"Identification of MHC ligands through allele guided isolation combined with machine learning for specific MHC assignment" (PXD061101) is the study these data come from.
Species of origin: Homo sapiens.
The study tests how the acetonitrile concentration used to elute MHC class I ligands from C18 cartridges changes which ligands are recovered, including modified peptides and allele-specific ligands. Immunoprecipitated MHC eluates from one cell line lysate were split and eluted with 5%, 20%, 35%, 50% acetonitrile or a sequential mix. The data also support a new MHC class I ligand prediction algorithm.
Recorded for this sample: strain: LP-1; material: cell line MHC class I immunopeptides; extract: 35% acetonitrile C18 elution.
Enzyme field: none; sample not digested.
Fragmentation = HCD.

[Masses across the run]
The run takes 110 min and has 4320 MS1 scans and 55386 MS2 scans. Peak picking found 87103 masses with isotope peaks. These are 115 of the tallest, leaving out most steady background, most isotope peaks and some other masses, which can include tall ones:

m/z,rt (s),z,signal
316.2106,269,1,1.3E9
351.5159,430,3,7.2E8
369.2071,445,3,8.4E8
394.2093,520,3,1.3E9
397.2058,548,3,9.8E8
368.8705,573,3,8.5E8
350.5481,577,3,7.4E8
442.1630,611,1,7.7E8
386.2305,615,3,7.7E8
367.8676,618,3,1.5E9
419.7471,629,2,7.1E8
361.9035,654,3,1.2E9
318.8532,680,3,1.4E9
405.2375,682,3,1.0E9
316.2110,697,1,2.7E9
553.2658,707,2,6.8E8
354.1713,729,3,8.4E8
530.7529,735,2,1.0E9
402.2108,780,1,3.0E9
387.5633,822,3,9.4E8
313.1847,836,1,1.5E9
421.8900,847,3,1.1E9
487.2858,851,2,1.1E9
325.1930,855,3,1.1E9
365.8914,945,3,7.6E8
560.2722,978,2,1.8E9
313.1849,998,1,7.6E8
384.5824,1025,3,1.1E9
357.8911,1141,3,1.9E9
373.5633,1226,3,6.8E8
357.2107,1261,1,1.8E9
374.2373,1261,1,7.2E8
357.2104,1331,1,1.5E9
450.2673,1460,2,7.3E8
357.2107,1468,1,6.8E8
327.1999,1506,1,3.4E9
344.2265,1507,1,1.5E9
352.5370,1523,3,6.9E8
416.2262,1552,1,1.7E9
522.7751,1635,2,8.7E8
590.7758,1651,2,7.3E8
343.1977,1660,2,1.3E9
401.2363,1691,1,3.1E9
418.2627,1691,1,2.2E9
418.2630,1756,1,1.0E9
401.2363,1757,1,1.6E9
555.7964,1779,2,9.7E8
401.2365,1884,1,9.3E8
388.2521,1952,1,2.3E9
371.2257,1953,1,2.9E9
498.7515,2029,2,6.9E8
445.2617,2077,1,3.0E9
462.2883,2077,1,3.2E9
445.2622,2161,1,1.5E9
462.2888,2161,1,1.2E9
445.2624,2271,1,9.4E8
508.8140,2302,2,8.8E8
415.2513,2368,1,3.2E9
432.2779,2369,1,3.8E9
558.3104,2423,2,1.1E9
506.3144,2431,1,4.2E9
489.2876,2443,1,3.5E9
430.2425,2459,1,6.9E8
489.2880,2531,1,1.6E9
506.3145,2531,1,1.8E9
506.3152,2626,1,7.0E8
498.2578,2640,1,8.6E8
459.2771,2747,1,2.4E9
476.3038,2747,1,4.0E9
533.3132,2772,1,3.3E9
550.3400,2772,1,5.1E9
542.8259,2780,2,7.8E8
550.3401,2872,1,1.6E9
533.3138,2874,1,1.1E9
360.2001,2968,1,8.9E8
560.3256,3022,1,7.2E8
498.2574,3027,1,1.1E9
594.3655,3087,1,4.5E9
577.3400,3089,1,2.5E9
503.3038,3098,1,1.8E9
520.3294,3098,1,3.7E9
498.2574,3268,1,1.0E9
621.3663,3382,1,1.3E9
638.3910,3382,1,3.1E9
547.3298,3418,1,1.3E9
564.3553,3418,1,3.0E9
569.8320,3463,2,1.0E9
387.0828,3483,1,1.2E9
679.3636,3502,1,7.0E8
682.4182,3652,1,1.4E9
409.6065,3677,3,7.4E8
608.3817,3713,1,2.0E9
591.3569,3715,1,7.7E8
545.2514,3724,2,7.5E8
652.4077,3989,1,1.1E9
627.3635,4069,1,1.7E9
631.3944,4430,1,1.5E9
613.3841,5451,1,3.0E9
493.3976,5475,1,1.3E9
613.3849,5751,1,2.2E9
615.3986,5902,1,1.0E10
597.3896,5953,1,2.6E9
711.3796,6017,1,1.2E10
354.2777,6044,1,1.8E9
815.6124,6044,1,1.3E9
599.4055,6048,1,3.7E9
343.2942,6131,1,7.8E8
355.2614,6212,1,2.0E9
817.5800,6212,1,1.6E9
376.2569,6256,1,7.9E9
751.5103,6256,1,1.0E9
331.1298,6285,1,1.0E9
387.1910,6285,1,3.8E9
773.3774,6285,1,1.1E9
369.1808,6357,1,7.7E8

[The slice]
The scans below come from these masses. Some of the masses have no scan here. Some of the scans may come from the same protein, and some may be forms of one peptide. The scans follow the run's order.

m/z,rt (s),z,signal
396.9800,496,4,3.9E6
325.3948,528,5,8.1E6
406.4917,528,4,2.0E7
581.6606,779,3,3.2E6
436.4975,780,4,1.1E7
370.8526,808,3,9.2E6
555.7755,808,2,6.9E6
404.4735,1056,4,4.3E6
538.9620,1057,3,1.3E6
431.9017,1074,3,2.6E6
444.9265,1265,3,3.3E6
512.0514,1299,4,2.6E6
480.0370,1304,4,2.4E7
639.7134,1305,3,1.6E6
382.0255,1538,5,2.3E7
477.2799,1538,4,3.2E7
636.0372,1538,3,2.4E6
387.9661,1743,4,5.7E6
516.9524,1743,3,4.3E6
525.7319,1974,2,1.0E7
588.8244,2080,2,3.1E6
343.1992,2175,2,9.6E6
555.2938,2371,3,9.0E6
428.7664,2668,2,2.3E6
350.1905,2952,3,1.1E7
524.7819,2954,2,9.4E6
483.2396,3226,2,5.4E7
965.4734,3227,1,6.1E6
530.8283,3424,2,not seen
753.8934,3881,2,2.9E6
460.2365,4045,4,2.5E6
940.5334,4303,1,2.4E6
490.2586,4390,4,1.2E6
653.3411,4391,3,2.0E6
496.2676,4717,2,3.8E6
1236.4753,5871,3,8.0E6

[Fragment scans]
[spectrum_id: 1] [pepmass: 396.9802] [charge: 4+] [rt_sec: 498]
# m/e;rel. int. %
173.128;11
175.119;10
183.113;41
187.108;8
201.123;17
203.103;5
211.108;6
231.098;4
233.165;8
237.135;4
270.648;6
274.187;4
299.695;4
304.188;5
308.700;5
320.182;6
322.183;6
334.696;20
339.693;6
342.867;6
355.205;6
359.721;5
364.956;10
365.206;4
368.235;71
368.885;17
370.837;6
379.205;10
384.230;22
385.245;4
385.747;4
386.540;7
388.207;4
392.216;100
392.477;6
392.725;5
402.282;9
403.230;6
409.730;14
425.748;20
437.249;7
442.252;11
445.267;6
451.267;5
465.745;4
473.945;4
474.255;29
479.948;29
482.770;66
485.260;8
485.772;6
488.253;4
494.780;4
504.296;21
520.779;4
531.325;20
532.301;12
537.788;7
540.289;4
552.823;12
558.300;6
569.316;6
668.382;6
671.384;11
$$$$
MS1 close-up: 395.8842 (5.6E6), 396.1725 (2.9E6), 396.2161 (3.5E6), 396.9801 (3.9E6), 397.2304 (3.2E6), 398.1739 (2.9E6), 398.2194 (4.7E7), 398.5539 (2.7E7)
Interpreted peaks:
- 402.28: y_3 +VRK
- 531.33: y_4 +E
- 668.38: y_5 +H
- 334.70: y_5++
- 384.23: y_6++ +V
- 485.26: y_8++ +SD
- 520.78: y_9++ +A
- 442.25: y_11+++ +RK
- 479.95: y_12+++ +I
- 308.70: b_5++
- 409.73: b_7++ +SD
- 299.70: b_5-H2O++
- 233.17: a_2
- 392.48: parent-H2O++++
- 392.73: parent-NH3++++
Possible sequences:
  FIRKASDVHEVRK (99%)

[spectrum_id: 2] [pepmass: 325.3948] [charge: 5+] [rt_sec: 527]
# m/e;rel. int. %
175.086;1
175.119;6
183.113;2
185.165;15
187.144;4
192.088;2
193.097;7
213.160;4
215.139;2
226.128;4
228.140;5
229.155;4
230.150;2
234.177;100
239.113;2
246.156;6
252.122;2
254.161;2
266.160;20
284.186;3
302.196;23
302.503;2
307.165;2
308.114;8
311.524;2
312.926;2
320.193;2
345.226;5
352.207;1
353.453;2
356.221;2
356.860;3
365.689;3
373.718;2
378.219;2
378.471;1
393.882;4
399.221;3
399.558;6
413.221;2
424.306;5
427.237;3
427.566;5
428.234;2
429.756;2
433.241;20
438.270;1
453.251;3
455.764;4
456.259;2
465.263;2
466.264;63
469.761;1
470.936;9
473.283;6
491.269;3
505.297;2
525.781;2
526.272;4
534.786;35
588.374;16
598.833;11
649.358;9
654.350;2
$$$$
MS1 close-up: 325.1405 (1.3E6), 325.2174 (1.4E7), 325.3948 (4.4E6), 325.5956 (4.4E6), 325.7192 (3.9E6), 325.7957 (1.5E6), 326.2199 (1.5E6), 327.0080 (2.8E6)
Interpreted peaks:
- 175.12: y_1 +R
- 246.16: y_2 +A
- 345.23: y_3 +V
- 473.28: y_4 +Q
- 491.27: y_9++
- 534.79: y_10++ +S
- 356.86: y_10+++
- 598.83: y_11++ +K
- 399.56: y_11+++
- 649.36: y_12++ +T
- 433.24: y_12+++
- 470.94: y_13+++ +L
- 213.16: b_2 +IV
- 456.26: y_4-NH3
- 525.78: y_10-H2O++
- 526.27: y_10-NH3++
- 185.17: a_2
Possible sequences:
  IVLTKSGRSAHQVAR (99%)

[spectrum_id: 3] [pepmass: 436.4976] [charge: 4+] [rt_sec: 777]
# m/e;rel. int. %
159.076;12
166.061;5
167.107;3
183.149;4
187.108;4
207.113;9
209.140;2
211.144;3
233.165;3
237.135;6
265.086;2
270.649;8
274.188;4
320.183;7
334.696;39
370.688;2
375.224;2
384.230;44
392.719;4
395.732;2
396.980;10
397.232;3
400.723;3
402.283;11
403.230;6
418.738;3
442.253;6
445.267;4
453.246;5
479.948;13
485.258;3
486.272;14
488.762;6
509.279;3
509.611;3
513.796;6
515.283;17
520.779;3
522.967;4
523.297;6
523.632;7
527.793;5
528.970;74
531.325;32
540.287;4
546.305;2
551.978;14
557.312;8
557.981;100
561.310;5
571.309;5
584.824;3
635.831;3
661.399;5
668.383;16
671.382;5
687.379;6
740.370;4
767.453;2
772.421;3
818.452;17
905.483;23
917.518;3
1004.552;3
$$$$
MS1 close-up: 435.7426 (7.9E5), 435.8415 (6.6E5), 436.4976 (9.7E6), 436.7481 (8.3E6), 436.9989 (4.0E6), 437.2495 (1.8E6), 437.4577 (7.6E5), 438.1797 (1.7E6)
Relative to scan 1, this peptide measures about 158.07 Da heavier. The peaks in common include scan 1's y_4, y_5, y_5++, y_6++, y_8++, y_9++, y_11+++ and y_12+++. Shifted by that mass, divided by the ion's charge: that scan's b_7++ to 488.76 (b_9++ here).
Interpreted peaks:
- 402.28: y_3 +VRK
- 531.33: y_4 +E
- 668.38: y_5 +H
- 334.70: y_5++
- 767.45: y_6 +V
- 384.23: y_6++
- 485.26: y_8++ +SD
- 520.78: y_9++ +A
- 584.82: y_10++ +K
- 442.25: y_11+++ +R
- 479.95: y_12+++ +I
- 528.97: y_13+++ +F
- 396.98: y_13++++
- 557.98: y_14+++ +S
- 418.74: y_14++++
- 159.08: b_2 +AS
- 488.76: b_9++
- 375.22: y_6-H2O++
- 209.14: int. VH-CO
- 237.14: int. VH
- 397.23: y_13++++ isotope
Possible sequences:
  ASFIRKASDVHEVRK (99%)

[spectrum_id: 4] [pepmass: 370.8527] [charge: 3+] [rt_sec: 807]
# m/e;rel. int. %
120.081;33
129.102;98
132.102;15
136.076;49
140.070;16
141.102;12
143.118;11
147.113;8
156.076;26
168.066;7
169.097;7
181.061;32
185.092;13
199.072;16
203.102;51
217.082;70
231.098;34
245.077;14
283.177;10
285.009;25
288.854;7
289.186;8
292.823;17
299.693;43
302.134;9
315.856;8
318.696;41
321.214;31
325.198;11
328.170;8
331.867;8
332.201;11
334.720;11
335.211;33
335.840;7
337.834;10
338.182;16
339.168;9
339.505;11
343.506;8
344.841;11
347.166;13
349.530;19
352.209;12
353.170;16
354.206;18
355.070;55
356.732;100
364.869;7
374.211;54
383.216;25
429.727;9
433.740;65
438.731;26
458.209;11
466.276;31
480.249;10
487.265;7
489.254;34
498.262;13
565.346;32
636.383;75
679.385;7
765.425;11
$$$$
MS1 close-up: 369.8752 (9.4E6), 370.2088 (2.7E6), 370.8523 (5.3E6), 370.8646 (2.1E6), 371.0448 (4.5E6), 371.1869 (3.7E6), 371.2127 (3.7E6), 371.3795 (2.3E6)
Interpreted peaks:
- 338.18: y_2 +RY
- 466.28: y_3 +K
- 565.35: y_4 +V
- 283.18: y_4++
- 636.38: y_5 +A
- 318.70: y_5++
- 765.43: y_6 +E
- 383.22: y_6++
- 433.74: y_7++ +T
- 498.26: y_8++ +E
- 245.08: b_2 +DE
- 374.21: y_6-H2O++
- 489.25: y_8-H2O++
- 217.08: a_2
- 302.13: int. TEA
- 136.08: immonium Y
Possible sequences:
  DETEAVKRY (99%)

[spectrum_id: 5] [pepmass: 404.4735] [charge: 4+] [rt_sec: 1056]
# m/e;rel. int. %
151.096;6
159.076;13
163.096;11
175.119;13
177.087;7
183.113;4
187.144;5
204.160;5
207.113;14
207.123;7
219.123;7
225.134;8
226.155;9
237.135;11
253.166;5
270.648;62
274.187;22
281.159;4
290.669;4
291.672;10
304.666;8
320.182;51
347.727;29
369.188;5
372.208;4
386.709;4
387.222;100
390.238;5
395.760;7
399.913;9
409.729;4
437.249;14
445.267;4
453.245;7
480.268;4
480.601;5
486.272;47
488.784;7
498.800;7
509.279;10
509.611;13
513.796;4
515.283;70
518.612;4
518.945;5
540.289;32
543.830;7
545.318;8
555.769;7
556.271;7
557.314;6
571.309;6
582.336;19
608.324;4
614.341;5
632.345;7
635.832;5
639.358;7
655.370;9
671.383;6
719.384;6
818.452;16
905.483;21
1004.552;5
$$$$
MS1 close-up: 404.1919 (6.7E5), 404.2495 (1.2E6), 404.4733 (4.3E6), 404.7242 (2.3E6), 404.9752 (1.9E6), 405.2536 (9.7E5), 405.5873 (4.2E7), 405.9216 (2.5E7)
Against scan 3, this peptide measures about 128.10 Da lighter. The peaks in common include scan 3's b_2. Moved by the same mass, divided by the ion's charge: that scan's y_3 to 274.19 (y_2 here), y_5 to 540.29 (y_4 here), y_5++ to 270.65 (y_4++ here), y_6 to 639.36 (y_5 here), y_6++ to 320.18 (y_5++ here).
Interpreted peaks:
- 175.12: y_1 +R
- 274.19: y_2 +V
- 540.29: y_4 +HE
- 270.65: y_4++
- 639.36: y_5 +V
- 320.18: y_5++
- 655.37: y_11++
- 437.25: y_11+++
- 486.27: y_12+++ +F
- 515.28: y_13+++ +S
- 159.08: b_2 +AS
- 557.31: b_5-H2O
- 237.14: int. VH
Possible sequences:
  ASFIRKASDVHEVR (99%)

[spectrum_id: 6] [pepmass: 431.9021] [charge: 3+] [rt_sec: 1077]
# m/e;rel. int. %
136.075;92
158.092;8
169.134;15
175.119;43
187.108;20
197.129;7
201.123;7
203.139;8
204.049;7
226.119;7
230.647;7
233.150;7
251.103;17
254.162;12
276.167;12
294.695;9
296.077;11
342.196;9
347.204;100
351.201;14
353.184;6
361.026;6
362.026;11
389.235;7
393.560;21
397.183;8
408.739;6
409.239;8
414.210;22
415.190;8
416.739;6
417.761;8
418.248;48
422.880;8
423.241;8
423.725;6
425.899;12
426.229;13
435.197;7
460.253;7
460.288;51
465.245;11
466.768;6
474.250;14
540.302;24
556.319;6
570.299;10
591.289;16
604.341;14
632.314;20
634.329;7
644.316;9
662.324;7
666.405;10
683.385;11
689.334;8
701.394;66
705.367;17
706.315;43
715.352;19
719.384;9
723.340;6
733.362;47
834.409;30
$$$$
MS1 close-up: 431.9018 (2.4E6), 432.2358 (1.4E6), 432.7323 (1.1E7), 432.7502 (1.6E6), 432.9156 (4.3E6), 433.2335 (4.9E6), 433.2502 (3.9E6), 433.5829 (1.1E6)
Interpreted peaks:
- 175.12: y_1 +R
- 276.17: y_2 +T
- 347.20: y_3 +A
- 460.29: y_4 +I
- 230.65: y_4++
- 294.70: y_5++ +K
- 393.56: y_10+++
- 435.20: b_3 +DYR
- 591.29: b_5 +VG
- 706.32: b_6 +D
- 834.41: b_7 +K
- 474.25: b_8++ +I
- 158.09: y_1-NH3
- 465.25: b_8-H2O++
- 251.10: a_2
- 425.90: parent-H2O+++
- 426.23: parent-NH3+++
- 136.08: immonium Y
Possible sequences:
  DYRVGDKIATR (99%)

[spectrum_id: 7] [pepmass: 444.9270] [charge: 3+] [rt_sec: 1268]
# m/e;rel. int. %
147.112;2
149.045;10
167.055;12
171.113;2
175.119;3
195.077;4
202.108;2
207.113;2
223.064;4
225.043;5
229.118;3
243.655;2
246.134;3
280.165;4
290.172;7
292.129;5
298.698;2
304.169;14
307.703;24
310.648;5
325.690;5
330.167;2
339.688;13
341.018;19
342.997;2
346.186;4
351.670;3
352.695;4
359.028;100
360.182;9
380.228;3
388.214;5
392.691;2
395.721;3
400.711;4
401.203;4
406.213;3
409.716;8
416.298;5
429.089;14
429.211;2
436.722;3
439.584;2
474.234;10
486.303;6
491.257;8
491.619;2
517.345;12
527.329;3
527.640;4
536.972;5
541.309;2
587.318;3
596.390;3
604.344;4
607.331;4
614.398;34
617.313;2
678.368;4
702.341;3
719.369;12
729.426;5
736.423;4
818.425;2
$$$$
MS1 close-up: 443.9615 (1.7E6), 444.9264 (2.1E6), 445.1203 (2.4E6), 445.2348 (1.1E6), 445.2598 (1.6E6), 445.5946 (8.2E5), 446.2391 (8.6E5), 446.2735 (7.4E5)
Interpreted peaks:
- 147.11: y_1 +K
- 416.30: y_3 +LR
- 517.35: y_4 +T
- 614.40: y_5 +P
- 307.70: y_5++
- 729.43: y_6 +D
- 491.26: b_4
- 246.13: b_4++
- 604.34: b_5 +I
- 719.37: b_6 +D
- 596.39: y_5-H2O
- 298.70: y_5-H2O++
- 474.23: b_4-NH3
- 587.32: b_5-NH3
- 702.34: b_6-NH3
Possible sequences:
  KAYQIDPTLRK (98%)

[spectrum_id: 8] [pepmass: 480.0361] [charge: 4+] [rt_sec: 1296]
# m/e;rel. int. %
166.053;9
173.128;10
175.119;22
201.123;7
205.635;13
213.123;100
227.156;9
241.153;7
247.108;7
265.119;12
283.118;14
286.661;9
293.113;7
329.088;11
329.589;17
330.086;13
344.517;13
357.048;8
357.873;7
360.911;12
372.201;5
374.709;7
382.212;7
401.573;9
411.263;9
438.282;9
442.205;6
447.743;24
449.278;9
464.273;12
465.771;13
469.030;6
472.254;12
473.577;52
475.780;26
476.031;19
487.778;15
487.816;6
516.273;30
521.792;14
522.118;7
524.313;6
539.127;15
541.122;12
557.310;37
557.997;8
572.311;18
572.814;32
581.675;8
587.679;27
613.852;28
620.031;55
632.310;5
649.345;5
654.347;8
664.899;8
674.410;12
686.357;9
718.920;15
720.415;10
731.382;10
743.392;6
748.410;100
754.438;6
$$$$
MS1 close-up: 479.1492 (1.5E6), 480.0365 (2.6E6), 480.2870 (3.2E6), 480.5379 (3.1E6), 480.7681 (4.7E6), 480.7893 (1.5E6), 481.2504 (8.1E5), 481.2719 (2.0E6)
Interpreted peaks:
- 175.12: y_1 +R
- 572.31: y_5
- 286.66: y_5++
- 686.36: y_6 +N
- 472.25: y_8++ +TR
- 521.79: y_9++ +V
- 557.31: y_10++ +A
- 613.85: y_11++ +I
- 718.92: y_13++ +PI
- 754.44: y_14++ +A
- 587.68: y_16+++ +PR
- 205.64: b_3++ +RPR
- 241.15: b_4++ +A
- 438.28: b_8++
- 487.82: b_9++ +V
- 411.26: b_11+++ +TR
- 449.28: b_12+++ +N
- 524.31: b_14+++ +PQ
- 558.00: b_15+++ +T
- 581.68: b_16+++ +A
- 464.27: b_4-NH3
- 674.41: b_6-NH3
- 664.90: b_12-NH3++
- 475.78: parent-NH3++++
- 372.20: int. TRN
- 476.03: parent-NH3++++ isotope
Possible sequences:
  RPRAPIIAVTRNPQTAR (99%)

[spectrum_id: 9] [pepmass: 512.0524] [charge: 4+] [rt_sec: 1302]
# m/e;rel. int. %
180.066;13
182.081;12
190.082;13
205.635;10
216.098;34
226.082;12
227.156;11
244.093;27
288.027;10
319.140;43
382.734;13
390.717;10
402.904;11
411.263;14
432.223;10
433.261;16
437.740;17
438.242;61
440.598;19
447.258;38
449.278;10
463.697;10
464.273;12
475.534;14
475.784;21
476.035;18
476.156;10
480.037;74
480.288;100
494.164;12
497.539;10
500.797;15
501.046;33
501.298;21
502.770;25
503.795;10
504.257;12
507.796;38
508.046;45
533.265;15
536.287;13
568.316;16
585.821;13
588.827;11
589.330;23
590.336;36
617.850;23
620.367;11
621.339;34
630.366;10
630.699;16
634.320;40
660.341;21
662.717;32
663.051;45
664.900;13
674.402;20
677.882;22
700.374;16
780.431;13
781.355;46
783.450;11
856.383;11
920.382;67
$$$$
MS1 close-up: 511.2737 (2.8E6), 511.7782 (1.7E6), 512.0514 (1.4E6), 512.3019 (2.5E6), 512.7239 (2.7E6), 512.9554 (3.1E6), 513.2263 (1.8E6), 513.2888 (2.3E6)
Relative to scan 8, this peptide measures about 128.07 Da heavier. Recurring here: scan 8's b_3++, b_11+++ and b_12+++. Moved by the same mass, divided by the ion's charge: that scan's y_5 to 700.37 (y_6 here), y_8++ to 536.29 (y_9++ here), y_9++ to 585.82 (y_10++ here), y_10++ to 621.34 (y_11++ here), y_11++ to 677.88 (y_12++ here).
Interpreted peaks:
- 700.37: y_6
- 536.29: y_9++ +TRN
- 585.82: y_10++ +V
- 621.34: y_11++ +A
- 677.88: y_12++ +I
- 630.37: y_17+++
- 205.64: b_3++ +RPR
- 411.26: b_11+++
- 449.28: b_12+++ +N
- 464.27: b_4-NH3
- 664.90: b_12-NH3++
- 507.80: parent-NH3++++
- 508.05: parent-NH3++++ isotope
- 630.70: y_17+++ isotope
Possible sequences:
  RPRAPIIAVTRNPQTARQ (90%)

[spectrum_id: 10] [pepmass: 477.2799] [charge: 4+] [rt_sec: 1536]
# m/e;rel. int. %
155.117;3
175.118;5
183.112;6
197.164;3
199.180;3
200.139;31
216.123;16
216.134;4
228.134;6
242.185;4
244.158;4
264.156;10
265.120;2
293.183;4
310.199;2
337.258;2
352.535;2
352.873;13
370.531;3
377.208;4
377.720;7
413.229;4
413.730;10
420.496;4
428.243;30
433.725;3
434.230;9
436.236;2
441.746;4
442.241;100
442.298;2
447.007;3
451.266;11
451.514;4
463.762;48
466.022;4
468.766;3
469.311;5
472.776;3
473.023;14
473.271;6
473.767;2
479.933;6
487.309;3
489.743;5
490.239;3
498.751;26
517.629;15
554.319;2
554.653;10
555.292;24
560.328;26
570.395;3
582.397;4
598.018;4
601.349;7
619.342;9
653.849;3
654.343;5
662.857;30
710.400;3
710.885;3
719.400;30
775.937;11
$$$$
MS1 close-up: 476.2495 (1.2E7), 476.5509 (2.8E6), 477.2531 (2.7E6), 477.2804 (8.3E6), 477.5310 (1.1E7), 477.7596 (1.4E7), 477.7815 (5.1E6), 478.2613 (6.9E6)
Interpreted peaks:
- 175.12: y_1 +R
- 487.31: y_4 +GVR
- 244.16: y_4++
- 377.21: y_6++ +HE
- 434.23: y_7++ +N
- 498.75: y_8++ +E
- 555.29: y_9++ +I
- 370.53: y_9+++
- 619.34: y_10++ +K
- 413.23: y_10+++
- 662.86: y_11++ +S
- 442.24: y_11+++
- 719.40: y_12++ +I
- 479.93: y_12+++
- 775.94: y_13++ +I
- 517.63: y_13+++
- 560.33: y_14+++ +K
- 420.50: y_14++++
- 598.02: y_15+++ +I
- 228.13: b_2 +NI
- 469.31: b_4 +KI
- 582.40: b_5 +I
- 710.40: b_12++
- 489.74: y_8-H2O++
- 490.24: y_8-NH3++
- 653.85: y_11-H2O++
- 654.34: y_11-NH3++
- 710.89: y_12-NH3++
- 200.14: a_2
- 472.78: parent-H2O++++
- 473.02: parent-NH3++++
- 216.13: int. SK
- 242.19: int. IK
- 442.30: int. KIIS
- 473.27: parent-NH3++++ isotope
Possible sequences:
  NIKIISKIENHEGVRR (99%)

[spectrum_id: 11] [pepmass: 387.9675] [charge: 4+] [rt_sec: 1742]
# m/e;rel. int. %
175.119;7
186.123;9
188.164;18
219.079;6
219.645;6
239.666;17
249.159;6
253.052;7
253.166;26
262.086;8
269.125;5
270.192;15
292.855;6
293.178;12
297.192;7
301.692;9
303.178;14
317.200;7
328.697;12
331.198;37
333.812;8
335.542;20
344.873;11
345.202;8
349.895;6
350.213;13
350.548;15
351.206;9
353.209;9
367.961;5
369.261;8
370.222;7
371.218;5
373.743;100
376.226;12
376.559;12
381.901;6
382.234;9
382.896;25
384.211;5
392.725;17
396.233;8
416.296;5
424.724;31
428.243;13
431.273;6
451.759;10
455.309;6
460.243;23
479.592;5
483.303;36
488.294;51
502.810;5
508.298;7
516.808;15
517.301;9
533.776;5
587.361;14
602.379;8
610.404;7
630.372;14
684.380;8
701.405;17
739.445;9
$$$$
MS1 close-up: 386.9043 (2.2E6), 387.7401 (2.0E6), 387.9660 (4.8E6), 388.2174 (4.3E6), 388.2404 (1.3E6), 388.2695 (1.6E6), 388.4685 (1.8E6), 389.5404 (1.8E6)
Interpreted peaks:
- 303.18: y_3 +ARG
- 431.27: y_4 +K
- 488.29: y_5 +G
- 587.36: y_6 +V
- 460.24: y_9++ +AM(+15.99)N
- 533.78: y_10++ +F
- 270.19: b_2 +LR
- 369.26: b_3 +V
- 483.30: b_4 +N
- 630.37: b_5 +F
- 701.41: b_6 +A
- 351.21: b_6++
- 424.72: b_7++ +M(+15.99)
- 428.24: y_9-CH4SO++
- 253.17: b_2-NH3
- 684.38: b_6-NH3
- 455.31: a_4
- 602.38: a_5
- 370.22: int. RVN
Possible sequences:
  LRVNFAM(+15.99)NVGKARG (99%)

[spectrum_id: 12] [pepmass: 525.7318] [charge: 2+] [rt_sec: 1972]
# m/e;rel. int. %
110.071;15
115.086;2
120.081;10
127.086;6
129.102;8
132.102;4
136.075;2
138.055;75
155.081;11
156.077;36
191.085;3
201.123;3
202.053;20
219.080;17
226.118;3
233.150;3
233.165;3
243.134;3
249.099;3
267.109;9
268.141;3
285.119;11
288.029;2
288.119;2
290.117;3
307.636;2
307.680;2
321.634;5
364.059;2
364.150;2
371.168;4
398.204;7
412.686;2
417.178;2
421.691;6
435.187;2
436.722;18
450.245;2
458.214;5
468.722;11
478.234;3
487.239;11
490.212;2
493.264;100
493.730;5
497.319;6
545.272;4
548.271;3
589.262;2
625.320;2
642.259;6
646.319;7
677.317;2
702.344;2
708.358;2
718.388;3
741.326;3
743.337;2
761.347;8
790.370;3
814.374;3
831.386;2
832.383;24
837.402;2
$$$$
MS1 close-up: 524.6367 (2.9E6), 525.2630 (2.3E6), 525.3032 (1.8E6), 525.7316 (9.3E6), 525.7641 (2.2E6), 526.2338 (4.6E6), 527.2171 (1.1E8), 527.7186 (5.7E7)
Interpreted peaks:
- 156.08: y_1 +H
- 285.12: y_2 +E
- 398.20: y_3 +L
- 545.27: y_4 +F
- 646.32: y_5 +T
- 761.35: y_6 +D
- 832.38: y_7 +A
- 490.21: y_8++ +M(+15.99)
- 219.08: b_2 +AM(+15.99)
- 290.12: b_3 +A
- 267.11: y_2-H2O
- 743.34: y_6-H2O
- 814.37: y_7-H2O
- 458.21: y_8-CH4SO++
- 155.08: b_2-CH4SO
- 226.12: b_3-CH4SO
- 589.26: b_6-CH4SO
- 702.34: b_7-CH4SO
- 831.39: b_8-CH4SO
- 191.09: a_2
- 493.73: parent-CH4SO++
- 288.12: int. ADT
- 364.15: int. DTF
- 435.19: int. ADTF
- 110.07: immonium H
- 120.08: immonium F
Possible sequences:
  AM(+15.99)ADTFLEH (99%)

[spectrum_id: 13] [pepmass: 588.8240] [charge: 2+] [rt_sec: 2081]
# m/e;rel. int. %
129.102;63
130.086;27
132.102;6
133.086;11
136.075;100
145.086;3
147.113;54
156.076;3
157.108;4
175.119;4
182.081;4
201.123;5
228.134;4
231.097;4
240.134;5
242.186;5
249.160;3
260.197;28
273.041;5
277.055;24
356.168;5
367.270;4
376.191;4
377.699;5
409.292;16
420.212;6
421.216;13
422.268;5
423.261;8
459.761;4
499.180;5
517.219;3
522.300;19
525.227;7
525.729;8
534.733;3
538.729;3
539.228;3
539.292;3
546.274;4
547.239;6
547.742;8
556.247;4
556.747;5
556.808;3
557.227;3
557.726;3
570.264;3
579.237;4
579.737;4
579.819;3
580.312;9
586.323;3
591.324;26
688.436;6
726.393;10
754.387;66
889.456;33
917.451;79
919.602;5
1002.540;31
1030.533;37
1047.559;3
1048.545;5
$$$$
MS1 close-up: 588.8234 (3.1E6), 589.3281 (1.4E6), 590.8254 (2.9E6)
Interpreted peaks:
- 147.11: y_1 +K
- 260.20: y_2 +L
- 423.26: y_3 +Y
- 586.32: y_4 +Y
- 591.32: b_5
- 754.39: b_6 +Y
- 377.70: b_6++
- 917.45: b_7 +Y
- 1030.53: b_8 +L
- 129.10: y_1-H2O
- 130.09: y_1-NH3
- 242.19: y_2-H2O
- 726.39: a_6
- 889.46: a_7
- 1002.54: a_8
- 579.82: parent-H2O++
- 580.31: parent-NH3++
- 136.08: immonium Y
Possible sequences:
  RIASYYYLK (99%)

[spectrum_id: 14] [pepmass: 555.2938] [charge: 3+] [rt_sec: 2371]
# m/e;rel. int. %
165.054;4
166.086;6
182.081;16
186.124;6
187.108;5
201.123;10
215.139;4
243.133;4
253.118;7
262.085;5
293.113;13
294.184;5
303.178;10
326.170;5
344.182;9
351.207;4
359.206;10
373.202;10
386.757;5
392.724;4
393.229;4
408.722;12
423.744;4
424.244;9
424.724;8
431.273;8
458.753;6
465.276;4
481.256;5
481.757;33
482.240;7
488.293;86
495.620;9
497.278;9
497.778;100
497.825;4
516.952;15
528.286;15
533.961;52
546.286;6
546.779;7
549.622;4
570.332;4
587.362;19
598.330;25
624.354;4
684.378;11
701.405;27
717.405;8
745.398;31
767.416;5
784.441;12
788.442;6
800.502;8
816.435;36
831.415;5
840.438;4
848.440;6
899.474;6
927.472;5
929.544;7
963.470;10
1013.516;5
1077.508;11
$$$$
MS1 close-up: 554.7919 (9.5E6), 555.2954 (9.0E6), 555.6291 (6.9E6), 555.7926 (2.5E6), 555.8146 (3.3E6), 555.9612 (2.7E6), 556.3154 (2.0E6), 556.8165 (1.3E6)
Compared with scan 11, the neutral mass is about 115.02 Da heavier. Shared peaks include scan 11's y_3, y_4, y_5 and y_6. Moved by the same mass, divided by the ion's charge: that scan's b_4 to 598.33 (b_5 here), b_5 to 745.40 (b_6 here), b_6 to 816.44 (b_7 here), b_6++ to 408.72 (b_7++ here), b_7++ to 482.24 (b_8++ here).
Interpreted peaks:
- 303.18: y_3 +ARG
- 431.27: y_4 +K
- 488.29: y_5 +G
- 587.36: y_6 +V
- 294.18: y_6++
- 701.41: y_7 +N
- 351.21: y_7++
- 848.44: y_8 +M(+15.99)
- 424.72: y_8++
- 516.95: y_14+++
- 598.33: b_5
- 745.40: b_6 +F
- 373.20: b_6++
- 816.44: b_7 +A
- 408.72: b_7++
- 963.47: b_8 +M(+15.99)
- 482.24: b_8++
- 1077.51: b_9 +N
- 570.33: y_6-NH3
- 684.38: y_7-NH3
- 784.44: y_8-CH4SO
- 831.42: y_8-NH3
- 392.72: y_8-CH4SO++
- 899.47: b_8-CH4SO
- 1013.52: b_9-CH4SO
- 201.12: a_2
- 717.41: a_6
- 788.44: a_7
- 533.96: parent-CH4SO+++
- 549.62: parent-NH3+++
- 186.12: int. GK
- 262.09: int. M(+15.99)N
Possible sequences:
  DLRVNFAM(+15.99)NVGKARG (99%)

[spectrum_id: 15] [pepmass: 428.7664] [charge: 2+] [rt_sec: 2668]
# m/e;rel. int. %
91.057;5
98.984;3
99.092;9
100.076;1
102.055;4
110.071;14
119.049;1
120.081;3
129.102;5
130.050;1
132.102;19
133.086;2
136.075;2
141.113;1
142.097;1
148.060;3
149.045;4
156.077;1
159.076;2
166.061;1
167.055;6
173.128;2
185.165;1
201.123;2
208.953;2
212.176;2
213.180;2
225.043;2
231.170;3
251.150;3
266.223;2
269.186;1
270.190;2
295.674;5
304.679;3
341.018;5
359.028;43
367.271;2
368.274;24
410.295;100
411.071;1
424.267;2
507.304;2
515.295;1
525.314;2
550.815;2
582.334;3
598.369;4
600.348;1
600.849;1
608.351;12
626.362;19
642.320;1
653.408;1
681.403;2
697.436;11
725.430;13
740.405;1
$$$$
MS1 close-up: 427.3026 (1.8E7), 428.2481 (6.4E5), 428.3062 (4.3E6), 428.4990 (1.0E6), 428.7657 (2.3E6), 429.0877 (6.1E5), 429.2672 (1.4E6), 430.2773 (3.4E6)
Interpreted peaks:
- 132.10: y_1 +L
- 231.17: y_2 +V
- 424.27: b_4
- 525.31: b_5 +T
- 626.36: b_6 +T
- 725.43: b_7 +V
- 507.30: b_5-H2O
- 608.35: b_6-H2O
- 304.68: b_6-H2O++
- 598.37: a_6
- 697.44: a_7
Possible sequences:
  RPGLTTVL (98%)

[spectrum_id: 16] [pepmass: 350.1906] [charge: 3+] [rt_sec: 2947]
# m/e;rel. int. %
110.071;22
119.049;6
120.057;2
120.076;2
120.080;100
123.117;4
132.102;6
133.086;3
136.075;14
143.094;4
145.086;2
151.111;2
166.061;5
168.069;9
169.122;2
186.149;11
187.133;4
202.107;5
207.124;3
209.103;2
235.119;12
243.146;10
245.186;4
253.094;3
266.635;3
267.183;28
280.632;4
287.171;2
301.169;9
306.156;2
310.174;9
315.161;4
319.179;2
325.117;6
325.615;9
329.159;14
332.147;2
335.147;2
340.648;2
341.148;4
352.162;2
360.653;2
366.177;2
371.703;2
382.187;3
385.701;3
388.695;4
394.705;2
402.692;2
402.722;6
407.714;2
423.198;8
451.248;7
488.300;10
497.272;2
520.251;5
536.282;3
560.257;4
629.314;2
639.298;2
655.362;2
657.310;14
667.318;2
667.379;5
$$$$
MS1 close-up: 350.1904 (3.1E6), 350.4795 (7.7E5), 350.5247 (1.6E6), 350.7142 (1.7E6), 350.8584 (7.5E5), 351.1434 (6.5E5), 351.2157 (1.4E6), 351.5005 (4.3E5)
Interpreted peaks:
- 132.10: y_1 +L
- 245.19: y_2 +I
- 497.27: y_4 +DH
- 667.38: y_6 +AV
- 402.72: y_7++ +H
- 451.25: y_8++ +P
- 301.17: y_8+++
- 382.19: b_3 +FPH
- 667.32: b_6 +AVD
- 402.69: b_7++ +H
- 306.16: int. PHA
- 352.16: int. VDH
- 366.18: int. DHI
- 423.20: int. HAVD
- 520.25: int. PHAVD
- 657.31: int. PHAVDH
- 110.07: immonium H
- 120.08: immonium F
Possible sequences:
  FPHAVDHIL (99%)

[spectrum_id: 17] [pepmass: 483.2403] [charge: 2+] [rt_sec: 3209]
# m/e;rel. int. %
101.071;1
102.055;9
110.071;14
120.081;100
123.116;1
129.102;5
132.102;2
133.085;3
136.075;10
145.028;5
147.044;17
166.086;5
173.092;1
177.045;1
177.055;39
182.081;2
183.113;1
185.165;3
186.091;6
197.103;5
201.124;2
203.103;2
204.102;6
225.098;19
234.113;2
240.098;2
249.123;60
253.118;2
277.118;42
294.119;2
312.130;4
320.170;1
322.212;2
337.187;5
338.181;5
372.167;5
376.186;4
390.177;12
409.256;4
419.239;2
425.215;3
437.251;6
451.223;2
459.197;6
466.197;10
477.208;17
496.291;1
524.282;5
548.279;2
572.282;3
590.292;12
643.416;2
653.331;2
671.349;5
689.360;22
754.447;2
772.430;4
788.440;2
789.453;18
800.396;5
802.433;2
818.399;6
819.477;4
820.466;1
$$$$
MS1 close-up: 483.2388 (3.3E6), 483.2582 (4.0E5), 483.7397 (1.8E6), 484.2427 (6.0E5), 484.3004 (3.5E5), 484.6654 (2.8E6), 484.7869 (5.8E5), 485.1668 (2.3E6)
Interpreted peaks:
- 166.09: y_1 +F
- 253.12: y_2 +S
- 390.18: y_3 +H
- 477.21: y_4 +S
- 590.29: y_5 +I
- 689.36: y_6 +V
- 818.40: y_7 +E
- 277.12: b_2 +FE
- 376.19: b_3 +V
- 800.40: b_7
- 372.17: y_3-H2O
- 459.20: y_4-H2O
- 572.28: y_5-H2O
- 671.35: y_6-H2O
- 249.12: a_2
- 183.11: int. IS-H2O
- 197.10: int. SH-CO
- 201.12: int. IS
- 225.10: int. SH
- 294.12: int. SHS-H2O
- 312.13: int. SHS
- 320.17: int. ISH-H2O
- 338.18: int. ISH
- 425.22: int. ISHS
- 437.25: int. VISH
- 102.06: immonium E
- 110.07: immonium H
- 120.08: immonium F
Possible sequences:
  FEVISHSF (99%)

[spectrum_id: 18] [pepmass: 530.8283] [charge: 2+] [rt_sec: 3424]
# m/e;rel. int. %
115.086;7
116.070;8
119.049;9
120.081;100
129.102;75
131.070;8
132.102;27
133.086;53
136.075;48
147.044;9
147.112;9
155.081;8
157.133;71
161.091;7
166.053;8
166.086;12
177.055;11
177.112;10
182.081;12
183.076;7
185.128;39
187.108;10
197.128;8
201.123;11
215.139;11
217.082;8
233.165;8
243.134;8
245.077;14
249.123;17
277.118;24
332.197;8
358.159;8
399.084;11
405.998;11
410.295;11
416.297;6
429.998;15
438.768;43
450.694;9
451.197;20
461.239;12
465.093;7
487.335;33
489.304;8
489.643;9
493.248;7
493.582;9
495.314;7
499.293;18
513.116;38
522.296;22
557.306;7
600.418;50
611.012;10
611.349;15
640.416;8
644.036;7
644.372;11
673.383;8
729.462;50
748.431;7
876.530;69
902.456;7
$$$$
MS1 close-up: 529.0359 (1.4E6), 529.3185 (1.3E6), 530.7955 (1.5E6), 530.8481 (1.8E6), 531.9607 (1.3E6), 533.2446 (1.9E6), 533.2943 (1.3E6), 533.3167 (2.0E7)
Interpreted peaks:
- 147.11: y_1 +K
- 416.30: y_3 +LR
- 487.34: y_4 +A
- 600.42: y_5 +I
- 729.46: y_6 +E
- 876.53: y_7 +F
- 438.77: y_7++
- 495.31: y_8++ +L
- 185.13: b_2 +AL
- 332.20: b_3 +F
- 461.24: b_4 +E
- 129.10: y_1-H2O
- 157.13: a_2
- 215.14: int. EI-CO
- 243.13: int. EI
- 249.12: int. FE-CO
- 277.12: int. FE
- 120.08: immonium F
Possible sequences:
  ALFEIALRK (99%)

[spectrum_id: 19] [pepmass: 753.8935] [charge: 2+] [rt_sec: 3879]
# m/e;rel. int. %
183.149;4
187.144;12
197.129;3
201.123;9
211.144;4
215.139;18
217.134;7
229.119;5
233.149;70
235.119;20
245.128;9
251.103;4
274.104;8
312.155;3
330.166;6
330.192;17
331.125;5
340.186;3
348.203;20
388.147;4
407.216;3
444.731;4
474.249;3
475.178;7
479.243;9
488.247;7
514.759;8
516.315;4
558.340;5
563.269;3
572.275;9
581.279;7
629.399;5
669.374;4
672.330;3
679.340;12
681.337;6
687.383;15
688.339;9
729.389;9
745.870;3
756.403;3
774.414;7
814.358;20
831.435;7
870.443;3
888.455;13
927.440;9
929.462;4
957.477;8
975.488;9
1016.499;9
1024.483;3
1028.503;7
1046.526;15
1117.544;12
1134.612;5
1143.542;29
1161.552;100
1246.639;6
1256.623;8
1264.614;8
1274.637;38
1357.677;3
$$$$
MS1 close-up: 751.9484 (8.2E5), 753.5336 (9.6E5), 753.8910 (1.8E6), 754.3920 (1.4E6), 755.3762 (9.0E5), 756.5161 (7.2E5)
Interpreted peaks:
- 233.15: y_2 +TL
- 235.12: b_2 +HP
- 348.20: b_3 +I
- 558.34: b_5 +PL
- 687.38: b_6 +E
- 774.41: b_7 +S
- 831.44: b_8 +G
- 888.46: b_9 +G
- 444.73: b_9++
- 975.49: b_10 +S
- 488.25: b_10++
- 1046.53: b_11 +A
- 1161.55: b_12 +D
- 581.28: b_12++
- 1274.64: b_13 +I
- 688.34: b_14++ +T
- 215.14: y_2-H2O
- 330.19: b_3-H2O
- 669.37: b_6-H2O
- 756.40: b_7-H2O
- 407.22: b_8-H2O++
- 870.44: b_9-H2O
- 957.48: b_10-H2O
- 479.24: b_10-H2O++
- 514.76: b_11-H2O++
- 1143.54: b_12-H2O
- 572.28: b_12-H2O++
- 1256.62: b_13-H2O
- 1357.68: b_14-H2O
- 679.34: b_14-H2O++
- 1246.64: a_13
- 183.15: int. PI-CO
- 201.12: int. DI-CO
- 211.14: int. PI
- 229.12: int. DI
- 274.10: int. ESG
- 312.16: int. LES-H2O
- 330.17: int. LES
- 331.13: int. ESGG
- 340.19: int. PLE
Possible sequences:
  HPIPLESGGSADITL (99%)

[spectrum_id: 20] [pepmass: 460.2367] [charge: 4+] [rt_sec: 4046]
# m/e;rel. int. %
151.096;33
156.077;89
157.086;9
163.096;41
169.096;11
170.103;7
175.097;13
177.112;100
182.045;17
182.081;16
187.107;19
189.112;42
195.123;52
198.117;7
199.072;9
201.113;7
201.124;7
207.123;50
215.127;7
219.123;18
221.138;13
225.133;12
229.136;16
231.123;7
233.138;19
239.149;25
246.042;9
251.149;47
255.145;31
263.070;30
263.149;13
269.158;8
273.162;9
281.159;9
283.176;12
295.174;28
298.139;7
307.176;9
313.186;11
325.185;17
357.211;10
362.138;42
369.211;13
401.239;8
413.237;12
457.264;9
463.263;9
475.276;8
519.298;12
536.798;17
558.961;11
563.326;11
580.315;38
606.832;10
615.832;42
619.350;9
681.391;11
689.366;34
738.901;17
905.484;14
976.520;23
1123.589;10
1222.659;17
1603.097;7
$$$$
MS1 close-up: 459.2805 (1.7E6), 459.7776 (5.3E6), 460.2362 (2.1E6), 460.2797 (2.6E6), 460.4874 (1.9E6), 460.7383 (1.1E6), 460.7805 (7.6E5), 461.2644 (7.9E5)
Interpreted peaks:
- 156.08: y_1 +H
- 255.15: y_2 +V
- 463.26: y_8++
- 536.80: y_9++ +F
- 580.32: y_10++ +S
- 615.83: y_11++ +A
- 689.37: y_12++ +F
- 738.90: y_13++ +V
- 362.14: b_3 +VDM(+15.99)
- 606.83: y_11-H2O++
- 298.14: b_3-CH4SO
- 187.11: a_2
Possible sequences:
  VDM(+15.99)VFASFIRKASDVH (99%)

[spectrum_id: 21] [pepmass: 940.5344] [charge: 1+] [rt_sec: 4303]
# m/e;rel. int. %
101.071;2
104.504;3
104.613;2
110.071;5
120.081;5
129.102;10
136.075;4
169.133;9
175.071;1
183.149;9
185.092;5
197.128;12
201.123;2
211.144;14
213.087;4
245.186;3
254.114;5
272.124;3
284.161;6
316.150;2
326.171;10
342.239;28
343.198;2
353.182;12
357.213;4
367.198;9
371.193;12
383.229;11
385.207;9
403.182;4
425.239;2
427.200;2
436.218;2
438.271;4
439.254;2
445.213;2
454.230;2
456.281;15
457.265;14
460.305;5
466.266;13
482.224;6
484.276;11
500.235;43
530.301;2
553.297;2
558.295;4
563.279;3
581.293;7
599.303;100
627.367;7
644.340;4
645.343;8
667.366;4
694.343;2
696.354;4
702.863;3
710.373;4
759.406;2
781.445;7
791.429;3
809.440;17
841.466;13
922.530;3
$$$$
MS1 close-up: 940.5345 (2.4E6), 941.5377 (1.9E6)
Interpreted peaks:
- 245.19: y_2 +IL
- 342.24: y_3 +P
- 457.27: y_4 +D
- 841.47: y_8
- 197.13: b_2 +VP
- 284.16: b_3 +S
- 371.19: b_4 +S
- 484.28: b_5 +I
- 599.30: b_6 +D
- 696.35: b_7 +P
- 809.44: b_8 +I
- 439.25: y_4-H2O
- 353.18: b_4-H2O
- 466.27: b_5-H2O
- 581.29: b_6-H2O
- 791.43: b_8-H2O
- 169.13: a_2
- 343.20: a_4
- 456.28: a_5
- 781.45: a_8
- 922.53: parent-H2O
- 175.07: int. SS
- 183.15: int. PI-CO
- 185.09: int. PS
- 201.12: int. SI
- 211.14: int. PI
- 213.09: int. DP
- 254.11: int. PSS-H2O
- 272.12: int. PSS
- 316.15: int. SID
- 326.17: int. IDP
- 385.21: int. PSSI
- 403.18: int. SSID
- 500.24: int. PSSID
Possible sequences:
  VPSSIDPIL (99%)

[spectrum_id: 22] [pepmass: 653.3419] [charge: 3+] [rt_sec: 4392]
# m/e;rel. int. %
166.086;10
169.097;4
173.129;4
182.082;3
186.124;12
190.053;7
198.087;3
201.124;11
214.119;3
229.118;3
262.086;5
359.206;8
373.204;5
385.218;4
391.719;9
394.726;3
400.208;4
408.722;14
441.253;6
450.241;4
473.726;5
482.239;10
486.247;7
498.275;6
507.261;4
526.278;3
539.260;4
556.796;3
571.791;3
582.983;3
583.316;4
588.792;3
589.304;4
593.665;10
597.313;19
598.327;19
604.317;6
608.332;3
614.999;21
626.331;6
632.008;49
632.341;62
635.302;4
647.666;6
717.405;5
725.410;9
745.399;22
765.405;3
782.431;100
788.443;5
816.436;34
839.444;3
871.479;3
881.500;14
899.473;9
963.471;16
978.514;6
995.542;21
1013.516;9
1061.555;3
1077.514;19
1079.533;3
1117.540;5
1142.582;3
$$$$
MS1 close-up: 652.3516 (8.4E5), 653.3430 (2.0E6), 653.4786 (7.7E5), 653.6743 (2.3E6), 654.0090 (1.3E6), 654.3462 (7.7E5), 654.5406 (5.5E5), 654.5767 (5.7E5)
Compared with scan 14, this peptide measures about 294.14 Da heavier. Shared peaks include scan 14's b_5, b_6, b_6++, b_7, b_7++, b_8, b_8++ and b_9. Moved by the same mass, divided by the ion's charge: that scan's y_3 to 597.31 (y_5 here), y_4 to 725.41 (y_6 here), y_5 to 782.43 (y_7 here), y_6 to 881.50 (y_8 here), y_6++ to 441.25 (y_8++ here).
Interpreted peaks:
- 166.09: y_1 +F
- 526.28: y_4 +RGF
- 597.31: y_5 +A
- 725.41: y_6 +K
- 782.43: y_7 +G
- 391.72: y_7++
- 881.50: y_8 +V
- 441.25: y_8++
- 995.54: y_9 +N
- 498.28: y_9++
- 1142.58: y_10 +M(+15.99)
- 571.79: y_10++
- 615.00: y_16+++
- 229.12: b_2 +DL
- 385.22: b_3 +R
- 598.33: b_5 +VN
- 745.40: b_6 +F
- 373.20: b_6++
- 816.44: b_7 +A
- 408.72: b_7++
- 963.47: b_8 +M(+15.99)
- 482.24: b_8++
- 1077.51: b_9 +N
- 539.26: b_9++
- 588.79: b_10++ +V
- 765.41: y_7-NH3
- 978.51: y_9-NH3
- 400.21: b_7-NH3++
- 899.47: b_8-CH4SO
- 473.73: b_8-NH3++
- 1013.52: b_9-CH4SO
- 201.12: a_2
- 717.41: a_6
- 788.44: a_7
- 632.01: parent-CH4SO+++
- 647.67: parent-NH3+++
- 186.12: int. GK
- 214.12: int. VN
- 262.09: int. M(+15.99)N
- 632.34: parent-CH4SO+++ isotope
Possible sequences:
  DLRVNFAM(+15.99)NVGKARGFF (99%)

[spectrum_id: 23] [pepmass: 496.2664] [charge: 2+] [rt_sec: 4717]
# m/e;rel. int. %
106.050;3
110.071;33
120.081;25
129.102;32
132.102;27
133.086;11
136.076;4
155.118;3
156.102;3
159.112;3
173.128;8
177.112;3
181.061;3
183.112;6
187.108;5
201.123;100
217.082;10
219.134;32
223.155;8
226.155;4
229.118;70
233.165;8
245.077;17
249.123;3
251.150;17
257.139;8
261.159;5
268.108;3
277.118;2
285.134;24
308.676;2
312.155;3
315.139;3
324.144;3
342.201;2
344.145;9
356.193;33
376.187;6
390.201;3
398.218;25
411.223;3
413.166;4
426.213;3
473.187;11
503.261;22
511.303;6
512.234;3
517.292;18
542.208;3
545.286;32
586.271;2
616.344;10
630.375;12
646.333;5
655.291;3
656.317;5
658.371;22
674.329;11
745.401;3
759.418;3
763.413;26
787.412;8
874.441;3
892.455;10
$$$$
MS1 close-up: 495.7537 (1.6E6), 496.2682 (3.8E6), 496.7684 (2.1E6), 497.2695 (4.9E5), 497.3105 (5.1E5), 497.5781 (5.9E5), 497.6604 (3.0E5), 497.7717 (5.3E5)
Interpreted peaks:
- 106.05: y_1 +S
- 219.13: y_2 +I
- 356.19: y_3 +H
- 503.26: y_4 +F
- 616.34: y_5 +L
- 308.68: y_5++
- 763.41: y_6 +F
- 892.46: y_7 +E
- 229.12: b_2 +VE
- 376.19: b_3 +F
- 745.40: y_6-H2O
- 874.44: y_7-H2O
- 201.12: a_2
- 223.16: int. HI-CO
- 233.17: int. FL-CO
- 249.12: int. EF-CO
- 251.15: int. HI
- 257.14: int. FH-CO
- 261.16: int. FL
- 277.12: int. EF
- 285.13: int. FH
- 390.20: int. EFL
- 398.22: int. LFH
- 511.30: int. LFHI
- 545.29: int. FLFH
- 110.07: immonium H
- 120.08: immonium F
Possible sequences:
  VEFLFHIS (99%)

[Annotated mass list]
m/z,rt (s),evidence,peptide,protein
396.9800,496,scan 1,FIRKASDVHEVRK,PKM
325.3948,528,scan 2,IVLTKSGRSAHQVAR,PKM
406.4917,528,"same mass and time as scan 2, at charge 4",IVLTKSGRSAHQVAR,PKM
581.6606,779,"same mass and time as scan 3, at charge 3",ASFIRKASDVHEVRK,PKM
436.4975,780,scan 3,ASFIRKASDVHEVRK,PKM
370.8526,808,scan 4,DETEAVKRY,SRRT
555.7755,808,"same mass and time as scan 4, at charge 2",DETEAVKRY,SRRT
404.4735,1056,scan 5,ASFIRKASDVHEVR,PKM
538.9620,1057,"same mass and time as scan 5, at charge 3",ASFIRKASDVHEVR,PKM
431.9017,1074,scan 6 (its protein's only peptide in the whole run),DYRVGDKIATR,TKTL1 (rests on one peptide)
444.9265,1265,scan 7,KAYQIDPTLRK,ASCC3
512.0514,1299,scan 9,RPRAPIIAVTRNPQTARQ,PKM
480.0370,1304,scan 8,RPRAPIIAVTRNPQTAR,PKM
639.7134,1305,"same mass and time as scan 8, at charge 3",RPRAPIIAVTRNPQTAR,PKM
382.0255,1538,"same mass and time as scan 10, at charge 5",NIKIISKIENHEGVRR,PKM
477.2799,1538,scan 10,NIKIISKIENHEGVRR,PKM
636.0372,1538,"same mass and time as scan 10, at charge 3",NIKIISKIENHEGVRR,PKM
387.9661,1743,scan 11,LRVNFAM(+15.99)NVGKARG,PKM
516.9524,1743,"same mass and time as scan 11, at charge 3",LRVNFAM(+15.99)NVGKARG,PKM
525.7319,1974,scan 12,AM(+15.99)ADTFLEH,PKM (or a close relative)
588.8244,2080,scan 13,RIASYYYLK,ASCC3
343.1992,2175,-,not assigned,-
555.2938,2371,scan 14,DLRVNFAM(+15.99)NVGKARG,PKM
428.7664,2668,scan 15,RPGLTTVL,DNAJC11
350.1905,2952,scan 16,FPHAVDHIL,HDHD2
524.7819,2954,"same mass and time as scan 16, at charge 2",FPHAVDHIL,HDHD2
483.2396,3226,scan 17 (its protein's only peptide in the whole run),FEVISHSF,SNX27 (rests on one peptide)
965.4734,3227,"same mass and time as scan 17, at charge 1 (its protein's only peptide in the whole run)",FEVISHSF,SNX27 (rests on one peptide)
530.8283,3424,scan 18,ALFEIALRK,ASCC3
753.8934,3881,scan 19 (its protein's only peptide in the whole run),HPIPLESGGSADITL,SH2B2 (rests on one peptide)
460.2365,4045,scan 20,VDM(+15.99)VFASFIRKASDVH,PKM
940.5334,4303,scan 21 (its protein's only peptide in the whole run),VPSSIDPIL,PTPN22 (rests on one peptide)
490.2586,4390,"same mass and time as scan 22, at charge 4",DLRVNFAM(+15.99)NVGKARGFF,PKM
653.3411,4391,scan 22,DLRVNFAM(+15.99)NVGKARGFF,PKM
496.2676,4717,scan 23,VEFLFHIS,TRAM1
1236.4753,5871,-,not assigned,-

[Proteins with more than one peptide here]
- Scans 1, 2, 3, 5, 8, 9, 10, 11, 12, 14, 20 and 22: 12 peptides of Pyruvate kinase PKM (PKM, P14618). These scans cover residues 21-29, 237-256, 264-279, 429-443, 445-462 and 487-503 of its 531 residues. 1 of the peptides could also come from a close relative.
- Scans 7, 13 and 18: 3 peptides of Activating signal cointegrator 1 complex subunit 3 (ASCC3, Q8N3C0). These scans cover residues 938-948, 1092-1100 and 1817-1825 of its 2202 residues.